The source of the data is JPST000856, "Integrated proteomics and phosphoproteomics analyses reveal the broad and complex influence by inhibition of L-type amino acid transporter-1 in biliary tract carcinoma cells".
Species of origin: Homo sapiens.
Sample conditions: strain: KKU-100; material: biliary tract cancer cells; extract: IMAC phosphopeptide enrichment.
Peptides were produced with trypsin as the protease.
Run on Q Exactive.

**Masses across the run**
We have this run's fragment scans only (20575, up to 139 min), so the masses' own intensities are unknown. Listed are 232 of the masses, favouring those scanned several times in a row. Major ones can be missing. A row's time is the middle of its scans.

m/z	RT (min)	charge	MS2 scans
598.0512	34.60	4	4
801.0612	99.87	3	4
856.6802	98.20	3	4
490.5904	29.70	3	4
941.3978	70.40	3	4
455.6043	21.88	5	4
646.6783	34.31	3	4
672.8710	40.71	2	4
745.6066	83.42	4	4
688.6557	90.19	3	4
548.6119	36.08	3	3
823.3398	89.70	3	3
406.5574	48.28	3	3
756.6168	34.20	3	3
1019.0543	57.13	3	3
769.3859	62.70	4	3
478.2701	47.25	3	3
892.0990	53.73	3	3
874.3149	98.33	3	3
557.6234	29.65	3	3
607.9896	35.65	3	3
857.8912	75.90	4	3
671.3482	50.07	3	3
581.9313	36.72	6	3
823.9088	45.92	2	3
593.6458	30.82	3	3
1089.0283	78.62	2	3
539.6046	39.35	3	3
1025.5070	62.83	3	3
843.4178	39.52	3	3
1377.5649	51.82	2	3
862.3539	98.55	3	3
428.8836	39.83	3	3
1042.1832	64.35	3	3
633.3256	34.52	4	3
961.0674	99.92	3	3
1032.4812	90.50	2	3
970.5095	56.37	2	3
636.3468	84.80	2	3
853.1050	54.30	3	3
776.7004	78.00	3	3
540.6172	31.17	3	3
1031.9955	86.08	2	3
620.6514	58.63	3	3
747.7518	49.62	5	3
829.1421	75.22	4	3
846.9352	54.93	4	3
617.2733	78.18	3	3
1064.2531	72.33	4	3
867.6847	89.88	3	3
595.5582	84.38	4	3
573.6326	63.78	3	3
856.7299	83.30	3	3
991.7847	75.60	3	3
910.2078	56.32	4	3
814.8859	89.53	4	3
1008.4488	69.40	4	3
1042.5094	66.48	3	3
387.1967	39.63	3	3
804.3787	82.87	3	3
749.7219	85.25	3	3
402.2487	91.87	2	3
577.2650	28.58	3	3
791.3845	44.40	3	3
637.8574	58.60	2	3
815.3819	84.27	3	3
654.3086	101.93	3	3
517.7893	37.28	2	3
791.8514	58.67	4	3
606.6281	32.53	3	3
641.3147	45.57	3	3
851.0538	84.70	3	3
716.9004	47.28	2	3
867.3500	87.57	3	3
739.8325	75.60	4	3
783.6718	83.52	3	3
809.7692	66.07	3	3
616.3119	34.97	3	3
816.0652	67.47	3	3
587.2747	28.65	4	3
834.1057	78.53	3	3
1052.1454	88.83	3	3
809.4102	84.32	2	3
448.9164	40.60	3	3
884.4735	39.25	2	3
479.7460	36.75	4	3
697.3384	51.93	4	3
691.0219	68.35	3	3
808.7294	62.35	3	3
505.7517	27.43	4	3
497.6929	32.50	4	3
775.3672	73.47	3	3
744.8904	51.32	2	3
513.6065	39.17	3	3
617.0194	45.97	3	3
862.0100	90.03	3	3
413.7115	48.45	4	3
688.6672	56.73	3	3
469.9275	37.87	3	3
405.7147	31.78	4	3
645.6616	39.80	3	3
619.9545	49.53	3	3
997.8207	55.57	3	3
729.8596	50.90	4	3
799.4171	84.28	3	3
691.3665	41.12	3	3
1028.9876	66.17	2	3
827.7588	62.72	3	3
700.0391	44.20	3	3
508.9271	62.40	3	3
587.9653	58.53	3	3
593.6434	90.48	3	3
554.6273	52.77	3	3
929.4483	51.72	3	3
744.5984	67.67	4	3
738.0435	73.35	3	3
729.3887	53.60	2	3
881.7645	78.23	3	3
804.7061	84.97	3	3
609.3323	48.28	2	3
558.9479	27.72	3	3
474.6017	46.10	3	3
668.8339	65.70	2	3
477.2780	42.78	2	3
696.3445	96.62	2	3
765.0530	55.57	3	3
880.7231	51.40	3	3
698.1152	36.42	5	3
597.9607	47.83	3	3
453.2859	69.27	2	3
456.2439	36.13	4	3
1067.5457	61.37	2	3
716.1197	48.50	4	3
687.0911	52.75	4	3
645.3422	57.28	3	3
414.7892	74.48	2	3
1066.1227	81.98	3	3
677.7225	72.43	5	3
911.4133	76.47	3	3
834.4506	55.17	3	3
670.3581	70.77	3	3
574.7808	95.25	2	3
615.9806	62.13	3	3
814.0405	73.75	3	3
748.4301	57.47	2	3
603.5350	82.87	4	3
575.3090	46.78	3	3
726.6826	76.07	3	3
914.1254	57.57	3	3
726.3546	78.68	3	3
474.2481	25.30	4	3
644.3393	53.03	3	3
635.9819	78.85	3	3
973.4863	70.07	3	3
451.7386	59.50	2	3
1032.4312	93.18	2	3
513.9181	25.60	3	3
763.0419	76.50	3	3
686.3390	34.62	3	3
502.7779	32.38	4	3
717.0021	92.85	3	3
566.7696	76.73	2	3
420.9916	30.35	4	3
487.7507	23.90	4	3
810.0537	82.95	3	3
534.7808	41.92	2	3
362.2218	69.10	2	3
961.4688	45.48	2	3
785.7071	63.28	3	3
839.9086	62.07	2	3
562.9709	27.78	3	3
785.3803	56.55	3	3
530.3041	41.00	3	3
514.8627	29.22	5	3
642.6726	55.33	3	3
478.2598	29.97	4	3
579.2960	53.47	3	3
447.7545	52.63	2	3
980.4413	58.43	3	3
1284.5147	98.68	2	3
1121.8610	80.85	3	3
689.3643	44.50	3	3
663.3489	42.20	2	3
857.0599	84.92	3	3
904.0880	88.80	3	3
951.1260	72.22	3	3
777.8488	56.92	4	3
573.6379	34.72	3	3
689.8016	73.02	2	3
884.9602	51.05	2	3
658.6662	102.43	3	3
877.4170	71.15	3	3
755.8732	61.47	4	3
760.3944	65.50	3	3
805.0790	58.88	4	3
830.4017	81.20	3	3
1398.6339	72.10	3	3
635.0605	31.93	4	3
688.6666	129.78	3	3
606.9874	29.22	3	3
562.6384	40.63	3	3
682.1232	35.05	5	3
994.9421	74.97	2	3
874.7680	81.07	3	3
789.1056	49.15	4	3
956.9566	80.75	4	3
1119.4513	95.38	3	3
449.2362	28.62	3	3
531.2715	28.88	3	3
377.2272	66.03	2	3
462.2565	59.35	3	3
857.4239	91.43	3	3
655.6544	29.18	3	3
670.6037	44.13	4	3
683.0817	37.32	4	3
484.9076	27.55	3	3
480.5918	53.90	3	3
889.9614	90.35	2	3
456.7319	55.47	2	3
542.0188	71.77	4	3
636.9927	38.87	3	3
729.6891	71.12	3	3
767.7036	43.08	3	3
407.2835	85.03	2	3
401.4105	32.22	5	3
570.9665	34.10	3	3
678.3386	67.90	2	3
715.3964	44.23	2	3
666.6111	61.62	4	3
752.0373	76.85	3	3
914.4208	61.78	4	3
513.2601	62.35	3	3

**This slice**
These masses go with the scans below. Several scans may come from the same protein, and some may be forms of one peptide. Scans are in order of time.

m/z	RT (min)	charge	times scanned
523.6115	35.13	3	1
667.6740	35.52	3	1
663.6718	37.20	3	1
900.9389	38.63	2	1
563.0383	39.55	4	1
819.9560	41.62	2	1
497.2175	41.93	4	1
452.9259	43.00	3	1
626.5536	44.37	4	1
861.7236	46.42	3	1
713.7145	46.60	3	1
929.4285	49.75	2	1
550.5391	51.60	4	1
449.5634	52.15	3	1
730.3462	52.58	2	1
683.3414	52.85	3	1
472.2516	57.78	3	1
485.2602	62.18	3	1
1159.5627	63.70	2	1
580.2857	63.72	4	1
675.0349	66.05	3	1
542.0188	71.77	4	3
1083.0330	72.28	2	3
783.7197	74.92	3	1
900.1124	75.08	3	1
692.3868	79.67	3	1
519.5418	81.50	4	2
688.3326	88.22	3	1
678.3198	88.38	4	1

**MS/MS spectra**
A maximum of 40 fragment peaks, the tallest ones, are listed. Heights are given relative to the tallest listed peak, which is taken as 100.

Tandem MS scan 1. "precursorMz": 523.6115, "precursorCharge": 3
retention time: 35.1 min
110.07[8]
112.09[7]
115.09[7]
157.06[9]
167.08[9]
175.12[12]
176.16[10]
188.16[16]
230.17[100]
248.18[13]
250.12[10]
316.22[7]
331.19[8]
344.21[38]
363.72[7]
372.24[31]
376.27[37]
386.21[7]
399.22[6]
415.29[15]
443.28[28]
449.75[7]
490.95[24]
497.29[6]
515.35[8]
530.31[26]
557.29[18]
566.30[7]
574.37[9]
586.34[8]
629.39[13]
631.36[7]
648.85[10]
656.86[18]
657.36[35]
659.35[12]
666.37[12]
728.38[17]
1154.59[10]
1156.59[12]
Best candidate: (tmt)-NVSES(ph)PNRK(tmt) (high, 99%)
Peak annotations: 376.27 = y1; 372.24 = y4(2+); 344.21 = b1; 443.28 = b2; 530.31 = b3; 659.35 = b4; 515.35 = y2-17; 629.39 = y3-17; 363.72 = y4-17(2+); 728.38 = b5-98; 316.22 = a1; 415.29 = a2; 631.36 = a4; 490.95 = precursor-98(3+); 112.09 = R-17 immonium; 230.17 = intact tag

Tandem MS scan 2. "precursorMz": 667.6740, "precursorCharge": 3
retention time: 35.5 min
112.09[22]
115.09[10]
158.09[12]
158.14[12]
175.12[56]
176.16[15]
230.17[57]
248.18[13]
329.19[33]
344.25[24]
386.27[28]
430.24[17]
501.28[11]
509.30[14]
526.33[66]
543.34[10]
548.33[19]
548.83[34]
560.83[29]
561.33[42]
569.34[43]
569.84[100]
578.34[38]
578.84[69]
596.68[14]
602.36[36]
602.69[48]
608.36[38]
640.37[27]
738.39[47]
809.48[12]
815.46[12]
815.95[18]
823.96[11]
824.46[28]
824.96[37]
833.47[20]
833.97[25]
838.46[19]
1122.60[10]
Best candidate: (tmt)-RAS(ph)PSK(tmt)PAS(ph)APASR (fairly high, 95%)
Peak annotations: 175.12 = y1; 430.24 = y4; 501.28 = y5; 386.27 = b1; 158.09 = y1-17; 738.39 = y8-98; 548.33 = y9-98(2+); 640.37 = y11-98(2+); 526.33 = b3-98; 112.09 = R-17 immonium; 230.17 = intact tag

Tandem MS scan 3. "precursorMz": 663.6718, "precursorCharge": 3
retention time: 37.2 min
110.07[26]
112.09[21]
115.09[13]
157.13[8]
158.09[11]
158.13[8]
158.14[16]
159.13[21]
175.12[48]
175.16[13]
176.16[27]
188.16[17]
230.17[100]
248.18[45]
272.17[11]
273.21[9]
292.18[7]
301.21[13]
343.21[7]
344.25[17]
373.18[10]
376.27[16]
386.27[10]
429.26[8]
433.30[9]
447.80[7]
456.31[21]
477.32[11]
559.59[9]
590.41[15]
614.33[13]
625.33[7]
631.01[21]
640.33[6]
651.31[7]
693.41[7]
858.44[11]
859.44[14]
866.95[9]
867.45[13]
Best candidate: (tmt)-AQS(ph)RSREC(cam)DITK(tmt) (low, 45%); or (tmt)-AQSRS(ph)REC(cam)DITK(tmt) (low, 40%)
The site of the modification is ambiguous.
Peak annotations for the first candidate: 376.27 = y1; 477.32 = y2; 590.41 = y3; 301.21 = b1; 429.26 = b2; 651.31 = b9-98(2+); 273.21 = a1; 631.01 = precursor-98(3+); 112.09 = R-17 immonium; 230.17 = intact tag

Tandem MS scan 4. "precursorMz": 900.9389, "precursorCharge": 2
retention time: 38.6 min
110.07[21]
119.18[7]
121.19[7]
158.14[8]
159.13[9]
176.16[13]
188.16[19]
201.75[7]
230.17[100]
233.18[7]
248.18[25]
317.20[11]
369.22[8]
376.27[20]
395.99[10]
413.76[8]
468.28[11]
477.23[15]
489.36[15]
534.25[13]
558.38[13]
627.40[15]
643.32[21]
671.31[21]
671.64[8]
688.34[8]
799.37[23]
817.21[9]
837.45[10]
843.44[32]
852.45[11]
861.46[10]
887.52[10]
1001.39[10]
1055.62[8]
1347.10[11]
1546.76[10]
Best candidate: (tmt)-SC(cam)GHQTSASS(ph)LK(tmt) (fairly high, 85%); or (tmt)-SC(cam)GHQTS(ph)ASSLK(tmt) (very low, 5%); or (tmt)-SC(cam)GHQTSAS(ph)SLK(tmt) (very low, 5%)
The site of the modification is ambiguous.
Peak annotations for the first candidate: 376.27 = y1; 489.36 = y2; 317.20 = b1; 477.23 = b2; 534.25 = b3; 671.31 = b4; 799.37 = b5; 558.38 = y3-98; 643.32 = a4; 110.07 = H immonium; 230.17 = intact tag

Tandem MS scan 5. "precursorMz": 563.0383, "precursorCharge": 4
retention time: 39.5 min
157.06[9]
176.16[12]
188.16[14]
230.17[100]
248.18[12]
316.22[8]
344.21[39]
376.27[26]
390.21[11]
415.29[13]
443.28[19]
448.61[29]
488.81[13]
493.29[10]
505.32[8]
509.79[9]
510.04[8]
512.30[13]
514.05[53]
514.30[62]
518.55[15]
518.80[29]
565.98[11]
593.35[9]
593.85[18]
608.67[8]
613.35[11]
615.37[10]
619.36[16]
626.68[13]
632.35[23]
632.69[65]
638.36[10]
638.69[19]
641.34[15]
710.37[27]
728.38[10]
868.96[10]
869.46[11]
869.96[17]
Against scan 1, this peptide measures about 680.31 Da heavier. The peaks in common include scan 1's b1, b2 and y1.
Best candidate: (tmt)-NVS(ph)ES(ph)PNRK(tmt)NEK(tmt) (high, 99%)
Peak annotations: 376.27 = y1; 505.32 = y2; 619.36 = y3; 488.81 = y4(2+); 448.61 = y7(3+); 344.21 = b1; 443.28 = b2; 615.37 = y6-17(2+); 512.30 = b3-98; 641.34 = b4-98; 316.22 = a1; 415.29 = a2; 230.17 = intact tag

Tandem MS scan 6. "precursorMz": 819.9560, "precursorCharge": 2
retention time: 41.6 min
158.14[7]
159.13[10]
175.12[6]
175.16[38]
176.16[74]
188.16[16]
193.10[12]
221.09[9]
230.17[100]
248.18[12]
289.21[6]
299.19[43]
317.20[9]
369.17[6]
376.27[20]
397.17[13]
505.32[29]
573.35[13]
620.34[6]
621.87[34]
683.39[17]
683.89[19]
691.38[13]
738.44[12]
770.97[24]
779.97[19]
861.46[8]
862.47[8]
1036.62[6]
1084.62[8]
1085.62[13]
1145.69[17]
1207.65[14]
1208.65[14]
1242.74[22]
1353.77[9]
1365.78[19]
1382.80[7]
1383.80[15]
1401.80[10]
Best candidate: (tmt)-S(ph)PPK(tmt)ADEK(tmt) (high, 99%)
Peak annotations: 376.27 = y1; 505.32 = y2; 620.34 = y3; 691.38 = y4; 1145.69 = y6; 573.35 = y6(2+); 1242.74 = y7; 621.87 = y7(2+); 397.17 = b1; 1036.62 = b6-98; 369.17 = a1; 770.97 = precursor-98(2+); 738.44 = internal PPK(tmt)AD; 230.17 = intact tag

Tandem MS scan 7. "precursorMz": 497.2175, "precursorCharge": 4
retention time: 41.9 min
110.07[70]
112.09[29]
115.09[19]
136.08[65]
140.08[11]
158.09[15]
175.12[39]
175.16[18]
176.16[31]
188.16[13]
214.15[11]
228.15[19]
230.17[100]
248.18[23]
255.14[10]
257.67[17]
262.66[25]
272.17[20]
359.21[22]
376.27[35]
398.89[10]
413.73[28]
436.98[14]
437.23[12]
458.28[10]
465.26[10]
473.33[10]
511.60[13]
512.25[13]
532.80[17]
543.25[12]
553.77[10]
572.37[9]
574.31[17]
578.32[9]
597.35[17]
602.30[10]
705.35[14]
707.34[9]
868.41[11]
Best candidate: (tmt)-S(ph)RS(ph)PM(ox)HYMYRPR (fairly high, 85%)
Peak annotations: 175.12 = y1; 272.17 = y2; 158.09 = y1-17; 255.14 = y2-17; 574.31 = y4-17; 705.35 = y5-17; 868.41 = y6-17; 228.15 = b2-98(2+); 110.07 = H immonium; 112.09 = R-17 immonium; 136.08 = Y immonium; 230.17 = intact tag

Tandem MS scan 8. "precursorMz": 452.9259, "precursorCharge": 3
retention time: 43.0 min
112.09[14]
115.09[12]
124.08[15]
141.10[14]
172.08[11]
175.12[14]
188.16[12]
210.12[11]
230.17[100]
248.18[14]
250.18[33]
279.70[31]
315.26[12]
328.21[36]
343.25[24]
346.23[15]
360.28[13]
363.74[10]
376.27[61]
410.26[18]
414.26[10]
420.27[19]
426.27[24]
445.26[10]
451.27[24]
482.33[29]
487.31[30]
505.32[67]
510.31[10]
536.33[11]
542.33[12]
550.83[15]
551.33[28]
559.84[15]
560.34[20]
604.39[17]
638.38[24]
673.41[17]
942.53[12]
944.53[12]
Best candidate: (tmt)-IRSS(ph)VEK(tmt) (fairly high, 85%); or (tmt)-IRS(ph)SVEK(tmt) (very low, 15%)
The site of the modification is ambiguous.
Peak annotations for the first candidate: 376.27 = y1; 505.32 = y2; 604.39 = y3; 343.25 = b1; 250.18 = b2(2+); 487.31 = y2-18; 673.41 = y4-98; 482.33 = b2-17; 328.21 = b4-98(2+); 315.26 = a1; 420.27 = precursor-98(3+); 112.09 = R-17 immonium; 230.17 = intact tag

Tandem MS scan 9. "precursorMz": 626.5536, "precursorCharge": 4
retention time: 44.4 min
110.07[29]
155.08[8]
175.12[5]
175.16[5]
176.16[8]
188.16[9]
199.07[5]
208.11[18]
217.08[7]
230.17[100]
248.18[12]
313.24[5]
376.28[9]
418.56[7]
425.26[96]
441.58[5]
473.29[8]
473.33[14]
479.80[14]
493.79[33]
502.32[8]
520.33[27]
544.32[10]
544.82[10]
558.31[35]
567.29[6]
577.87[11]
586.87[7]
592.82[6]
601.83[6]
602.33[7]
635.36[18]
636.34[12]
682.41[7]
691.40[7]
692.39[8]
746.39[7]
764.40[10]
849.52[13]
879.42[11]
Best candidate: (tmt)-K(tmt)FDHESS(ph)PGTDEDK(tmt)SG (medium, 75%); or (tmt)-K(tmt)FDHES(ph)SPGTDEDK(tmt)SG (very low, 20%)
The site of the modification is ambiguous.
Peak annotations for the first candidate: 520.33 = y3; 635.36 = y4; 764.40 = y5; 879.42 = y6; 849.52 = b3; 425.26 = b3(2+); 493.79 = b4(2+); 558.31 = b5(2+); 601.83 = b6(2+); 502.32 = y3-18; 746.39 = y5-18; 592.82 = b6-18(2+); 636.34 = b7-98(2+); 155.08 = internal PG; 199.07 = internal ES-18; 217.08 = internal ES; 473.29 = internal DK(tmt); 602.33 = internal EDK(tmt); 110.07 = H immonium; 230.17 = intact tag

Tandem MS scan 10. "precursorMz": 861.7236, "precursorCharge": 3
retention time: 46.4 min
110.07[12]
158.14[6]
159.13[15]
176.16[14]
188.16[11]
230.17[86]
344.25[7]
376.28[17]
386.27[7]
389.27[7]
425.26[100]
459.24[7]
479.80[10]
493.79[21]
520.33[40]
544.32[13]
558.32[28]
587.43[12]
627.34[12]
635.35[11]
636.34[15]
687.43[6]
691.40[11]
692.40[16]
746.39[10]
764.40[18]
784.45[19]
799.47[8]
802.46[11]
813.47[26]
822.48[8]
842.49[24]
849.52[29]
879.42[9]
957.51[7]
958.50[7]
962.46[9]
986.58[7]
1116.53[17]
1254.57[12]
Best candidate: (tmt)-K(tmt)FDHESS(ph)PGT(ph)DEDK(tmt)SG (medium, 80%); or (tmt)-K(tmt)FDHES(ph)SPGT(ph)DEDK(tmt)SG (very low, 15%)
The site of the modification is ambiguous.
Peak annotations for the first candidate: 520.33 = y3; 635.35 = y4; 764.40 = y5; 879.42 = y6; 587.43 = b1; 849.52 = b3; 425.26 = b3(2+); 986.58 = b4; 493.79 = b4(2+); 558.32 = b5(2+); 1254.57 = b15(2+); 746.39 = y5-18; 962.46 = y7-98; 1116.53 = y9-98; 636.34 = b7-98(2+); 110.07 = H immonium; 230.17 = intact tag

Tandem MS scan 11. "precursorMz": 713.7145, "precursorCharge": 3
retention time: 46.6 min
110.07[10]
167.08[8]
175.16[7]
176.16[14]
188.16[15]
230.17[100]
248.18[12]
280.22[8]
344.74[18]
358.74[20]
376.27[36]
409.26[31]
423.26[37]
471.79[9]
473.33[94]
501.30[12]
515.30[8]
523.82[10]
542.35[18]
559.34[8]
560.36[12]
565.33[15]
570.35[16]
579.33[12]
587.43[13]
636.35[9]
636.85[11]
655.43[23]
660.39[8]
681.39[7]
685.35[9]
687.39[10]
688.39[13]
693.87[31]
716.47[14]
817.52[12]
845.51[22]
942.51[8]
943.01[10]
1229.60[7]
Best candidate: (tmt)-K(tmt)EEPSQNDIS(ph)PK(tmt) (high, 99%)
Peak annotations: 376.27 = y1; 473.33 = y2; 587.43 = b1; 716.47 = b2; 358.74 = b2(2+); 845.51 = b3; 423.26 = b3(2+); 471.79 = b4(2+); 515.30 = b5(2+); 579.33 = b6(2+); 636.35 = b7(2+); 693.87 = b8(2+); 542.35 = y3-98; 655.43 = y4-98; 685.35 = b8-17(2+); 817.52 = a3; 230.17 = intact tag; 636.85 = b7(2+) M+1

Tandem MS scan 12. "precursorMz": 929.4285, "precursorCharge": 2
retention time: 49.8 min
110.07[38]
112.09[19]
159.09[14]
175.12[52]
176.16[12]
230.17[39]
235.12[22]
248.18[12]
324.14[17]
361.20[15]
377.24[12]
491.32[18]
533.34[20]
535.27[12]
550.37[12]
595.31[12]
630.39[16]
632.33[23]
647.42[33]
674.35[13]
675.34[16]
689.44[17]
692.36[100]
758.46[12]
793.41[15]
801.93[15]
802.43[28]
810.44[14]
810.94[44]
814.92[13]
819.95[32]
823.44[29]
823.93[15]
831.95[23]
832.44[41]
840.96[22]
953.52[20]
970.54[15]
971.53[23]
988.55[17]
Best candidate: (tmt)-FRRS(ph)ET(ph)PPHWR (high, 99%)
Peak annotations: 175.12 = y1; 361.20 = y2; 595.31 = y4; 692.36 = y5; 377.24 = b1; 533.34 = b2; 689.44 = b3; 675.34 = y5-17; 758.46 = b4-98; 110.07 = H immonium; 112.09 = R-17 immonium; 159.09 = W immonium; 230.17 = intact tag

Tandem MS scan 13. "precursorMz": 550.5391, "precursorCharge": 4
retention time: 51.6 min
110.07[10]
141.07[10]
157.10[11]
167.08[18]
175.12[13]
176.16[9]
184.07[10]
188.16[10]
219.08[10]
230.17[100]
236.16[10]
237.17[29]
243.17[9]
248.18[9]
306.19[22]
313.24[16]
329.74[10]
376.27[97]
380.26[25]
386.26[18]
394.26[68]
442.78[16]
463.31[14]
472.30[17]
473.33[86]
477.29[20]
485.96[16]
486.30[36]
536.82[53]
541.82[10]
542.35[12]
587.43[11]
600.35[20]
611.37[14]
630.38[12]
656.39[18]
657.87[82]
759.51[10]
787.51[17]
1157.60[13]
Best candidate: (tmt)-K(tmt)AEPSEVDMNS(ph)PK(tmt) (high, 99%)
Peak annotations: 376.27 = y1; 473.33 = y2; 237.17 = y2(2+); 587.43 = b1; 329.74 = b2(2+); 787.51 = b3; 394.26 = b3(2+); 442.78 = b4(2+); 486.30 = b5(2+); 600.35 = b7(2+); 657.87 = b8(2+); 542.35 = y3-98; 656.39 = y4-98; 477.29 = b5-18(2+); 541.82 = b6-18(2+); 759.51 = a3; 230.17 = intact tag

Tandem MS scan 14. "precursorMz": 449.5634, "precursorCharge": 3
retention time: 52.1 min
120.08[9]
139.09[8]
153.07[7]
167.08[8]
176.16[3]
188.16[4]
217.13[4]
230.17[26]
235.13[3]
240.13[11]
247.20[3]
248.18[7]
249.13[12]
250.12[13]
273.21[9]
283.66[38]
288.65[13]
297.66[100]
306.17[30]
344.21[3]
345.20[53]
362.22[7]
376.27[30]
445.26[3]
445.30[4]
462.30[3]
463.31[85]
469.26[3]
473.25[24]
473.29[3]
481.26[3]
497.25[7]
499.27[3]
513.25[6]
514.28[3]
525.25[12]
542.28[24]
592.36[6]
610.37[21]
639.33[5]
Best candidate: (tmt)-DQS(ph)PFSK(tmt) (high, 99%)
Peak annotations: 376.27 = y1; 463.31 = y2; 610.37 = y3; 345.20 = b1; 473.25 = b2; 445.30 = y2-18; 592.36 = y3-18; 542.28 = b3-98; 639.33 = b4-98; 445.26 = a2; 120.08 = F immonium; 230.17 = intact tag

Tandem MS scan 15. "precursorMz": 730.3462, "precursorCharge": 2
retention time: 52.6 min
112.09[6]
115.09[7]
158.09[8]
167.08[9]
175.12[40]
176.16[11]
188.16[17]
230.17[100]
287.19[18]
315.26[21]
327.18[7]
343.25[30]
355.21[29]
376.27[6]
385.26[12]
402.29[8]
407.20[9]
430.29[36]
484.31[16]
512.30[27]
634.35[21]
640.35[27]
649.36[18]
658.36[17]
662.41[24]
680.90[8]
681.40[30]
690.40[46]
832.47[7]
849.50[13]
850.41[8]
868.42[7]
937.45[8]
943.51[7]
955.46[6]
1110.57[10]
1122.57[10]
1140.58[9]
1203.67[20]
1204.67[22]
Best candidate: (tmt)-LSPYPSS(ph)PM(ox)R (medium, 75%); or (tmt)-LSPYPS(ph)SPM(ox)R (very low, 25%)
The site of the modification is ambiguous.
Peak annotations for the first candidate: 175.12 = y1; 343.25 = b1; 430.29 = b2; 690.40 = b4; 158.09 = y1-17; 355.21 = y3-64; 943.51 = b7-98; 315.26 = a1; 402.29 = a2; 662.41 = a4; 112.09 = R-17 immonium; 230.17 = intact tag

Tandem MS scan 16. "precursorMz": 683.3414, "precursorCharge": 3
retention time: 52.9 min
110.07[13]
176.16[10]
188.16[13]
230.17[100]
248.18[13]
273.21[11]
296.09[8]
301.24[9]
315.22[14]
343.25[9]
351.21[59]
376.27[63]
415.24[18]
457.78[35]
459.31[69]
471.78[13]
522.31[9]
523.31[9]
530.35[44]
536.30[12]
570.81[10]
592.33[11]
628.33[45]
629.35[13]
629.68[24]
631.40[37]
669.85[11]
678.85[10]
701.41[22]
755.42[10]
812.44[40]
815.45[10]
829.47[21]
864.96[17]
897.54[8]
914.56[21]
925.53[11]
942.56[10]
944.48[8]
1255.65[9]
Best candidate: (tmt)-LRSDAGLES(ph)DTAM(ox)K(tmt) (high, 99%)
Peak annotations: 376.27 = y1; 523.31 = y2; 343.25 = b1; 701.41 = b4; 351.21 = b4(2+); 829.47 = b6; 415.24 = b6(2+); 942.56 = b7; 471.78 = b7(2+); 536.30 = b8(2+); 459.31 = y2-64; 530.35 = y3-64; 631.40 = y4-64; 755.42 = b5-17; 812.44 = b6-17; 925.53 = b7-17; 570.81 = b9-98(2+); 1255.65 = b10-98; 628.33 = b10-98(2+); 678.85 = b11-98(2+); 914.56 = a7; 230.17 = intact tag

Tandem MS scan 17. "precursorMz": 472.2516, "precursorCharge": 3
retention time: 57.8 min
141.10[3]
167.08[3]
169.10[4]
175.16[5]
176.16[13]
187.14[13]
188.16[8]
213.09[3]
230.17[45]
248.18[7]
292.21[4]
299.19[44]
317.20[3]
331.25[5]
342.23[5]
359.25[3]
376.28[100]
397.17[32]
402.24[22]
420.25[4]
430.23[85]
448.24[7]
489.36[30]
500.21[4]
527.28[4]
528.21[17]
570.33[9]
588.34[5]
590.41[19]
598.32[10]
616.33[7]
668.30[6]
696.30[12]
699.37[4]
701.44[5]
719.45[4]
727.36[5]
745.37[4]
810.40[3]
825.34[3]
Best candidate: (tmt)-S(ph)MPAETIK(tmt) (high, 99%)
Peak annotations: 376.28 = y1; 489.36 = y2; 590.41 = y3; 719.45 = y4; 397.17 = b1; 528.21 = b2; 696.30 = b4; 825.34 = b5; 359.25 = y1-17; 701.44 = y4-18; 430.23 = b2-98; 527.28 = b3-98; 598.32 = b4-98; 727.36 = b5-98; 500.21 = a2; 668.30 = a4; 141.10 = internal PA-28; 169.10 = internal PA; 230.17 = intact tag

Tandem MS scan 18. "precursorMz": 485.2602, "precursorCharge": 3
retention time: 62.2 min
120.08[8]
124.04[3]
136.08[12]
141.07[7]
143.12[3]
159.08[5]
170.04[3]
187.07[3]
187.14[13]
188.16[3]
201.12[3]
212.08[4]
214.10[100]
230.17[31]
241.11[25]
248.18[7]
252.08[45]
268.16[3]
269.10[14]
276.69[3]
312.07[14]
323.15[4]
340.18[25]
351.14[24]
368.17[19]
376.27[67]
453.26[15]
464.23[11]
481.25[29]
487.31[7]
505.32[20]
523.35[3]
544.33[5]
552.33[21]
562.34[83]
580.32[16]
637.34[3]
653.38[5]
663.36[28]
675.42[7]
Best candidate: (ac)-THM(ox)ITHIGEK(tmt) (high, 99%)
Peak annotations: 376.27 = y1; 505.32 = y2; 562.34 = y3; 675.42 = y4; 141.07 = b2(2+); 487.31 = y2-18; 544.33 = y3-18; 230.17 = intact tag

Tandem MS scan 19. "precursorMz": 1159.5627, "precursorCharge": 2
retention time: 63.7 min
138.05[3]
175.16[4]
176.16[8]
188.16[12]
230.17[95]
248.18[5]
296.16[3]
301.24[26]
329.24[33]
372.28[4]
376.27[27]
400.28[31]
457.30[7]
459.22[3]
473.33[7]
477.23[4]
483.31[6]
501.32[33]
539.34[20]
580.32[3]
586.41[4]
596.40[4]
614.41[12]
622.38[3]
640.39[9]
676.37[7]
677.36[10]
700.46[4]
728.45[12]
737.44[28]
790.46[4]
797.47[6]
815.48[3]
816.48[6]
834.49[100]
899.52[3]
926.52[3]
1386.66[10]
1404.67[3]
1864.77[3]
Best candidate: (tmt)-VATLNSEEES(ph)DPPTYK(tmt) (fairly high, 85%); or (tmt)-VATLNS(ph)EEESDPPTYK(tmt) (very low, 15%)
The site of the modification is ambiguous.
Peak annotations for the first candidate: 376.27 = y1; 539.34 = y2; 640.39 = y3; 737.44 = y4; 834.49 = y5; 329.24 = b1; 400.28 = b2; 501.32 = b3; 614.41 = b4; 728.45 = b5; 815.48 = b6; 622.38 = y3-18; 816.48 = y5-18; 483.31 = b3-18; 596.40 = b4-18; 797.47 = b6-18; 926.52 = b7-18; 1386.66 = b11-98; 301.24 = a1; 372.28 = a2; 473.33 = a3; 586.41 = a4; 700.46 = a5; 296.16 = internal PPT; 459.22 = internal PPTY; 230.17 = intact tag

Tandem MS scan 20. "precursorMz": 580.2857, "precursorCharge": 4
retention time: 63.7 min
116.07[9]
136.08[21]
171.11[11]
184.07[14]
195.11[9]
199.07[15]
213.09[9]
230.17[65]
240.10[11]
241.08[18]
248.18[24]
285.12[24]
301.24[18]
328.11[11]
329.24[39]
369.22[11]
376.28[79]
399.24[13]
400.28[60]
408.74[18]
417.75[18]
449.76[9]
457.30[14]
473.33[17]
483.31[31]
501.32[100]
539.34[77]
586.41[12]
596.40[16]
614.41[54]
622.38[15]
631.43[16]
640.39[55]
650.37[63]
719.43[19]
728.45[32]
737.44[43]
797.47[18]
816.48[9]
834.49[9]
The same neutral mass as scan 19, in a different charge state and at about the same time. A modification may sit on another residue here, which would move the fragments between the two sites. The peaks in common include that scan's b3, b4, b5, y1, y2, y3, y4 and y5.
Best candidate: (tmt)-VATLNS(ph)EEESDPPTYK(tmt) (fairly high, 90%); or (tmt)-VATLNSEEES(ph)DPPTYK(tmt) (very low, 10%)
The site of the modification is ambiguous.
Peak annotations for the first candidate: 376.28 = y1; 539.34 = y2; 640.39 = y3; 737.44 = y4; 369.22 = y4(2+); 834.49 = y5; 417.75 = y5(2+); 329.24 = b1; 400.28 = b2; 501.32 = b3; 614.41 = b4; 728.45 = b5; 622.38 = y3-18; 719.43 = y4-18; 816.48 = y5-18; 408.74 = y5-18(2+); 483.31 = b3-18; 596.40 = b4-18; 797.47 = b6-98; 301.24 = a1; 473.33 = a3; 586.41 = a4; 195.11 = internal PP; 213.09 = internal DP; 136.08 = Y immonium; 230.17 = intact tag

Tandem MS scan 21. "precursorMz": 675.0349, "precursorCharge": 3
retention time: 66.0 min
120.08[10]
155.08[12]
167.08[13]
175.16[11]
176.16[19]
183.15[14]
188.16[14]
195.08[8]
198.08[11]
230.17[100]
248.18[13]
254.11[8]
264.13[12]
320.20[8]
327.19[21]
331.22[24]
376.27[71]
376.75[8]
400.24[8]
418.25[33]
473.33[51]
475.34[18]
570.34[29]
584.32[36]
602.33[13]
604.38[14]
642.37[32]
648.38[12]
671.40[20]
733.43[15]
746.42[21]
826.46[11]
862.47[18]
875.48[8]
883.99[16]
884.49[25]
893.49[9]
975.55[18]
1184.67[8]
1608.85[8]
Best candidate: (tmt)-TSPS(ph)PIRIEEEVK(tmt) (high, 98%)
Peak annotations: 376.27 = y1; 475.34 = y2; 604.38 = y3; 733.43 = y4; 862.47 = y5; 975.55 = y6; 671.40 = y9(2+); 331.22 = b1; 418.25 = b2; 400.24 = b2-18; 584.32 = b4-98; 642.37 = precursor-98(3+); 230.17 = intact tag

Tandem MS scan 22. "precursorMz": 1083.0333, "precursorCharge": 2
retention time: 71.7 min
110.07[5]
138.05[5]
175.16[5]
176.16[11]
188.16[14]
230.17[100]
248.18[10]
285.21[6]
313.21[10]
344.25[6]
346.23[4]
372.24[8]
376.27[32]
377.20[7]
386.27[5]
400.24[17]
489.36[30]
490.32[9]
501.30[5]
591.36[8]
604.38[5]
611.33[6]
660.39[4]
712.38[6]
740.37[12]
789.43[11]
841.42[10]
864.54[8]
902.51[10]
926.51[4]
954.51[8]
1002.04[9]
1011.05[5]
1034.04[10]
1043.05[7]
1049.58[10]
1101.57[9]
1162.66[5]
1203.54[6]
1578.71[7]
Best candidate: (tmt)-M(ox)SPNETLFLES(ph)TNK(tmt) (fairly high, 95%)
Peak annotations: 376.27 = y1; 490.32 = y2; 591.36 = y3; 377.20 = b1; 660.39 = y4-98; 789.43 = y5-98; 902.51 = y6-98; 1049.58 = y7-98; 1162.66 = y8-98; 400.24 = b2-64; 611.33 = b4-64; 740.37 = b5-64; 841.42 = b6-64; 954.51 = b7-64; 1101.57 = b8-64; 1034.04 = precursor-98(2+); 230.17 = intact tag

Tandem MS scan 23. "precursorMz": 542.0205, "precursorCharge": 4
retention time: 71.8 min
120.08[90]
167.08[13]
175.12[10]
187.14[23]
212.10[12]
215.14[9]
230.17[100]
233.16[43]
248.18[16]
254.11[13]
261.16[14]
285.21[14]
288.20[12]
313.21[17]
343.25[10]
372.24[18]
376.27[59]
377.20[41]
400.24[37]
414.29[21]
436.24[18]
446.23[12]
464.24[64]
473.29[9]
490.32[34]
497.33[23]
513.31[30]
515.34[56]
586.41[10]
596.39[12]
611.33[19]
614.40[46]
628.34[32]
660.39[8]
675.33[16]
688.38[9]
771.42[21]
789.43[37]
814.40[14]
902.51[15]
The same neutral mass as scan 22, at another charge and at about the same time. The peaks in common include that scan's b1, y1 and y2.
Best candidate: (tmt)-M(ox)SPNETLFLES(ph)TNK(tmt) (medium, 70%); or (tmt)-M(ox)SPNETLFLEST(ph)NK(tmt) (very low, 25%)
The site of the modification is ambiguous.
Peak annotations for the first candidate: 376.27 = y1; 490.32 = y2; 377.20 = b1; 464.24 = b2; 675.33 = b4; 473.29 = y2-17; 660.39 = y4-98; 789.43 = y5-98; 902.51 = y6-98; 400.24 = b2-64; 446.23 = b2-18; 611.33 = b4-64; 436.24 = a2; 120.08 = F immonium; 230.17 = intact tag

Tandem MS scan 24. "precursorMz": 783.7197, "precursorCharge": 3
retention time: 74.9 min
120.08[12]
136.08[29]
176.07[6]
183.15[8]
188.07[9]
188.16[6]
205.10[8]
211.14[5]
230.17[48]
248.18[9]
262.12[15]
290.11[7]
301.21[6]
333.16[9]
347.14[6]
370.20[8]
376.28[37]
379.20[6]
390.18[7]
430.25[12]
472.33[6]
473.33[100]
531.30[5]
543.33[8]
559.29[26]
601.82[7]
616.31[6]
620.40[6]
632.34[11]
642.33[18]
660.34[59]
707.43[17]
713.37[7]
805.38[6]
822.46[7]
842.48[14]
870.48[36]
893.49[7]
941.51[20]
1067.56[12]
Best candidate: (tmt)-AEETPLAGS(ph)YGAADSFPK(tmt) (medium, 80%); or (tmt)-AEETPLAGSY(ph)GAADSFPK(tmt) (very low, 20%)
The site of the modification is ambiguous.
Peak annotations for the first candidate: 376.28 = y1; 473.33 = y2; 620.40 = y3; 707.43 = y4; 822.46 = y5; 893.49 = y6; 301.21 = b1; 430.25 = b2; 559.29 = b3; 660.34 = b4; 870.48 = b6; 941.51 = b7; 642.33 = b4-18; 1067.56 = b9-98; 531.30 = a3; 632.34 = a4; 842.48 = a6; 183.15 = internal PL-28; 211.14 = internal PL; 120.08 = F immonium; 136.08 = Y immonium; 230.17 = intact tag

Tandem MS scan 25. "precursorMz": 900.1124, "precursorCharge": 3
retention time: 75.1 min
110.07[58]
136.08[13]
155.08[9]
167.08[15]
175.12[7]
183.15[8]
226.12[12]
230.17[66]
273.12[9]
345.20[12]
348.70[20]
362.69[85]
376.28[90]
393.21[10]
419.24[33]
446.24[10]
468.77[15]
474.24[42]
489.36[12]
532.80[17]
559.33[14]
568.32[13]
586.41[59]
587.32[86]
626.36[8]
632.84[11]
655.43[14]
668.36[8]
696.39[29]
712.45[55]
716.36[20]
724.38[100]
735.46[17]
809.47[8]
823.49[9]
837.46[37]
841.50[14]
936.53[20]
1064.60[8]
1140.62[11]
Best candidate: (tmt)-LTIS(ph)EETLANNTWS(ph)LM(ox)LK(tmt) (very low, 20%); or (tmt)-LTIS(ph)EET(ph)LANNTWSLM(ox)LK(tmt) (very low, 15%); or (tmt)-LTIS(ph)EETLANNT(ph)WSLM(ox)LK(tmt) (very low, 5%); or (tmt)-LT(ph)ISEETLANNTWS(ph)LM(ox)LK(tmt) (very low, 5%)
The site of the modification is ambiguous.
Peak annotations for the first candidate: 376.28 = y1; 489.36 = y2; 716.36 = y9(2+); 724.38 = b4; 696.39 = a4; 230.17 = intact tag

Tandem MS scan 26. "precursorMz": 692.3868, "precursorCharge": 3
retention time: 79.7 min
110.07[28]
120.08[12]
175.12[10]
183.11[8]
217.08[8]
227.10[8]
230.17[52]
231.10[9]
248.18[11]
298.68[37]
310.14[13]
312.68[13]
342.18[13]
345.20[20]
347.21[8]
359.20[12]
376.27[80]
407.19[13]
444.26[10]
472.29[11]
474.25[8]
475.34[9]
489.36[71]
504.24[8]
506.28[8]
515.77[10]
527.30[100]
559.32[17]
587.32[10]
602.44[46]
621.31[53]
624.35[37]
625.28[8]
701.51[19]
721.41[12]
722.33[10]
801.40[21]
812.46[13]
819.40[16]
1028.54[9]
Best candidate: (tmt)-DVT(ph)PPPETEVVLIK(tmt) (high, 99%)
Peak annotations: 376.27 = y1; 489.36 = y2; 602.44 = y3; 701.51 = y4; 345.20 = b1; 444.26 = b2; 625.28 = b3; 722.33 = b4; 527.30 = b3-98; 624.35 = b4-98; 721.41 = b5-98; 227.10 = internal PE; 231.10 = internal ET; 230.17 = intact tag

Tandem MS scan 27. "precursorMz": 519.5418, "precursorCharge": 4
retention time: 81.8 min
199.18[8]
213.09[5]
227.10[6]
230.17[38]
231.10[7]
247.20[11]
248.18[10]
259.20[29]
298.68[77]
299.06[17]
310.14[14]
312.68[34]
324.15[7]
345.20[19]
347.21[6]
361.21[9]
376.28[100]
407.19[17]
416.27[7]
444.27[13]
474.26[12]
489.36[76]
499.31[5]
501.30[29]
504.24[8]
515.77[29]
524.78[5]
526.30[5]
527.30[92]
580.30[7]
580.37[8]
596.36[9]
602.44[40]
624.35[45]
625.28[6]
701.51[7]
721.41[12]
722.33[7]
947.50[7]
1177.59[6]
The same neutral mass as scan 26, in a different charge state, but 2 min later. Recurring here: scan 26's b1, b2, b3, b4, y1, y2, y3 and y4.
Best candidate: (tmt)-DVT(ph)PPPETEVVLIK(tmt) (high, 99%)
Peak annotations: 376.28 = y1; 489.36 = y2; 602.44 = y3; 701.51 = y4; 580.37 = y8(2+); 345.20 = b1; 444.27 = b2; 625.28 = b3; 722.33 = b4; 527.30 = b3-98; 624.35 = b4-98; 721.41 = b5-98; 947.50 = b7-98; 1177.59 = b9-98; 416.27 = a2; 213.09 = internal ET-18; 227.10 = internal PE; 231.10 = internal ET; 324.15 = internal PPE; 230.17 = intact tag

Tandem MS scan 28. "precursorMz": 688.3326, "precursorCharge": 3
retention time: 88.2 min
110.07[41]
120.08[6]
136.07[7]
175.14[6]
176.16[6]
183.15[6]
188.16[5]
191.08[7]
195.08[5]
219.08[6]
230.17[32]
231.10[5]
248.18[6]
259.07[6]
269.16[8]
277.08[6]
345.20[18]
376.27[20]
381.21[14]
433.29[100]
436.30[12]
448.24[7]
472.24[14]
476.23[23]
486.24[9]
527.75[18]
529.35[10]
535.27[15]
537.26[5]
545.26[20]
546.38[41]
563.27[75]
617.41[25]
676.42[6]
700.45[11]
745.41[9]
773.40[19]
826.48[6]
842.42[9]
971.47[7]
Best candidate: (tmt)-DMSPLS(ph)ETEM(ox)ALGK(tmt) (fairly high, 90%); or (tmt)-DMSPLSET(ph)EM(ox)ALGK(tmt) (very low, 5%)
The site of the modification is ambiguous.
Peak annotations for the first candidate: 376.27 = y1; 433.29 = y2; 546.38 = y3; 617.41 = y4; 345.20 = b1; 476.23 = b2; 563.27 = b3; 773.40 = b5; 529.35 = y3-17; 700.45 = y5-64; 545.26 = b3-18; 842.42 = b6-98; 971.47 = b7-98; 448.24 = a2; 535.27 = a3; 745.41 = a5; 191.08 = internal MS-28; 219.08 = internal MS; 231.10 = internal ET; 259.07 = internal EM(ox)-18; 277.08 = internal EM(ox); 230.17 = intact tag

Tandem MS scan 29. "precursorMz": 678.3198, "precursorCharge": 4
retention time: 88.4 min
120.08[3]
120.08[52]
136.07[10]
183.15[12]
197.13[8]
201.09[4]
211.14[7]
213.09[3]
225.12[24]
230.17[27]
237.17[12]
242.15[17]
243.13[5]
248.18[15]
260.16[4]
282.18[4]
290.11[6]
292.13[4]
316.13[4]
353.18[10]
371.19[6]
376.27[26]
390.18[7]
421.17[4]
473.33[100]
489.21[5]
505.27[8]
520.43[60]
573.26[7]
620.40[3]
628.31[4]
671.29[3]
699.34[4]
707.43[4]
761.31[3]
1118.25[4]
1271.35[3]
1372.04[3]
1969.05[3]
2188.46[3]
Best candidate: (ac)-SLQYGAEET(ph)PLAGSYGAADSFPK(tmt) (low, 55%); or (ac)-SLQYGAEETPLAGS(ph)YGAADSFPK(tmt) (very low, 20%); or (ac)-SLQYGAEETPLAGSY(ph)GAADSFPK(tmt) (very low, 15%)
The site of the modification is ambiguous.
Peak annotations for the first candidate: 376.27 = y1; 473.33 = y2; 237.17 = y2(2+); 620.40 = y3; 707.43 = y4; 243.13 = b2; 371.19 = b3; 225.12 = b2-18; 353.18 = b3-18; 573.26 = b5-18; 183.15 = internal PL-28; 201.09 = internal AE; 211.14 = internal PL; 242.15 = internal LQ; 282.18 = internal PLA; 292.13 = internal QY; 421.17 = internal YGAE; 120.08 = F immonium; 136.07 = Y immonium; 230.17 = intact tag

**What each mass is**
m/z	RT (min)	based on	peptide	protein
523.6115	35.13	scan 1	(tmt)-NVSES(ph)PNRK(tmt)	PPIG
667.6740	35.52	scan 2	(tmt)-RAS(ph)PSK(tmt)PAS(ph)APASR	MAP4
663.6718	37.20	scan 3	(tmt)-AQS(ph)RSREC(cam)DITK(tmt) (site uncertain)	PPIG
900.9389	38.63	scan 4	(tmt)-SC(cam)GHQTSASS(ph)LK(tmt) (site uncertain)	RRAGC
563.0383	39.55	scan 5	(tmt)-NVS(ph)ES(ph)PNRK(tmt)NEK(tmt)	PPIG
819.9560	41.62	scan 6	(tmt)-S(ph)PPK(tmt)ADEK(tmt)	PPIG
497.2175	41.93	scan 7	(tmt)-S(ph)RS(ph)PM(ox)HYMYRPR	ZNF638
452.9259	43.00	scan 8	(tmt)-IRSS(ph)VEK(tmt) (site uncertain)	PPIG
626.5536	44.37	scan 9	(tmt)-K(tmt)FDHESS(ph)PGTDEDK(tmt)SG (site uncertain)	PPIG
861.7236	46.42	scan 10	(tmt)-K(tmt)FDHESS(ph)PGT(ph)DEDK(tmt)SG (site uncertain)	PPIG
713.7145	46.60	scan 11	(tmt)-K(tmt)EEPSQNDIS(ph)PK(tmt)	DDX21
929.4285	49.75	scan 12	(tmt)-FRRS(ph)ET(ph)PPHWR	PPIG
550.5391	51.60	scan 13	(tmt)-K(tmt)AEPSEVDMNS(ph)PK(tmt)	DDX21
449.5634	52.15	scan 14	(tmt)-DQS(ph)PFSK(tmt)	PPIG
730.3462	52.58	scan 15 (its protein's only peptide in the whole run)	(tmt)-LSPYPSS(ph)PM(ox)R (site uncertain)	WDR47 (rests on one peptide)
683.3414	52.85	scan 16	(tmt)-LRSDAGLES(ph)DTAM(ox)K(tmt)	DDX21
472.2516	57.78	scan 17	(tmt)-S(ph)MPAETIK(tmt)	BICC1
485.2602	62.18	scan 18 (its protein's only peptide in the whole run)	(ac)-THM(ox)ITHIGEK(tmt)	ZNF846 (rests on one peptide)
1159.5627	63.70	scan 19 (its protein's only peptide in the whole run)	(tmt)-VATLNSEEES(ph)DPPTYK(tmt) (site uncertain)	HDLBP (rests on one peptide)
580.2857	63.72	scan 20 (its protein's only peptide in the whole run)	(tmt)-VATLNS(ph)EEESDPPTYK(tmt) (site uncertain)	HDLBP (rests on one peptide)
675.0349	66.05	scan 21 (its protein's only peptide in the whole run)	(tmt)-TSPS(ph)PIRIEEEVK(tmt)	KAT6B (rests on one peptide)
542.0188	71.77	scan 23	(tmt)-M(ox)SPNETLFLES(ph)TNK(tmt) (site uncertain)	RRAGC (or a close relative)
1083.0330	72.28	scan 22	(tmt)-M(ox)SPNETLFLES(ph)TNK(tmt)	RRAGC (or a close relative)
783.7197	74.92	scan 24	(tmt)-AEETPLAGS(ph)YGAADSFPK(tmt) (site uncertain)	RRAGC
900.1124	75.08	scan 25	(tmt)-LTIS(ph)EETLANNTWS(ph)LM(ox)LK(tmt) (only a guess)	VIRMA, if the peptide is right
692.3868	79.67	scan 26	(tmt)-DVT(ph)PPPETEVVLIK(tmt)	MAP4
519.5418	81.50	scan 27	(tmt)-DVT(ph)PPPETEVVLIK(tmt)	MAP4
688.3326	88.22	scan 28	(tmt)-DMSPLS(ph)ETEM(ox)ALGK(tmt) (site uncertain)	MAP4
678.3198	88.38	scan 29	(ac)-SLQYGAEET(ph)PLAGSYGAADSFPK(tmt) (site uncertain)	RRAGC

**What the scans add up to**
- Scans 1, 3, 5, 6, 8, 9, 10, 12 and 14: 8 peptides of Peptidyl-prolyl cis-trans isomerase G (PPIG, Q13427). These scans cover residues 290-297, 353-363, 411-422, 542-553, 685-691, 714-720 and 739-754 of its 754 residues.
- Scans 2, 26, 27 and 28: 3 peptides of Microtubule-associated protein 4 (MAP4, P27816). These scans cover residues 505-532 and 785-798 of its 1152 residues.
- Scans 4, 22, 23, 24 and 29: 4 peptides of Ras-related GTP-binding protein C (RRAGC, Q9HB90). These scans cover residues 2-24, 85-98 and 376-387 of its 399 residues. 1 of the peptides could also come from a close relative.
- Scans 11, 13 and 16: 3 peptides of Nucleolar RNA helicase 2 (DDX21, Q9NR30). These scans cover residues 5-18, 61-73 and 80-91 of its 783 residues.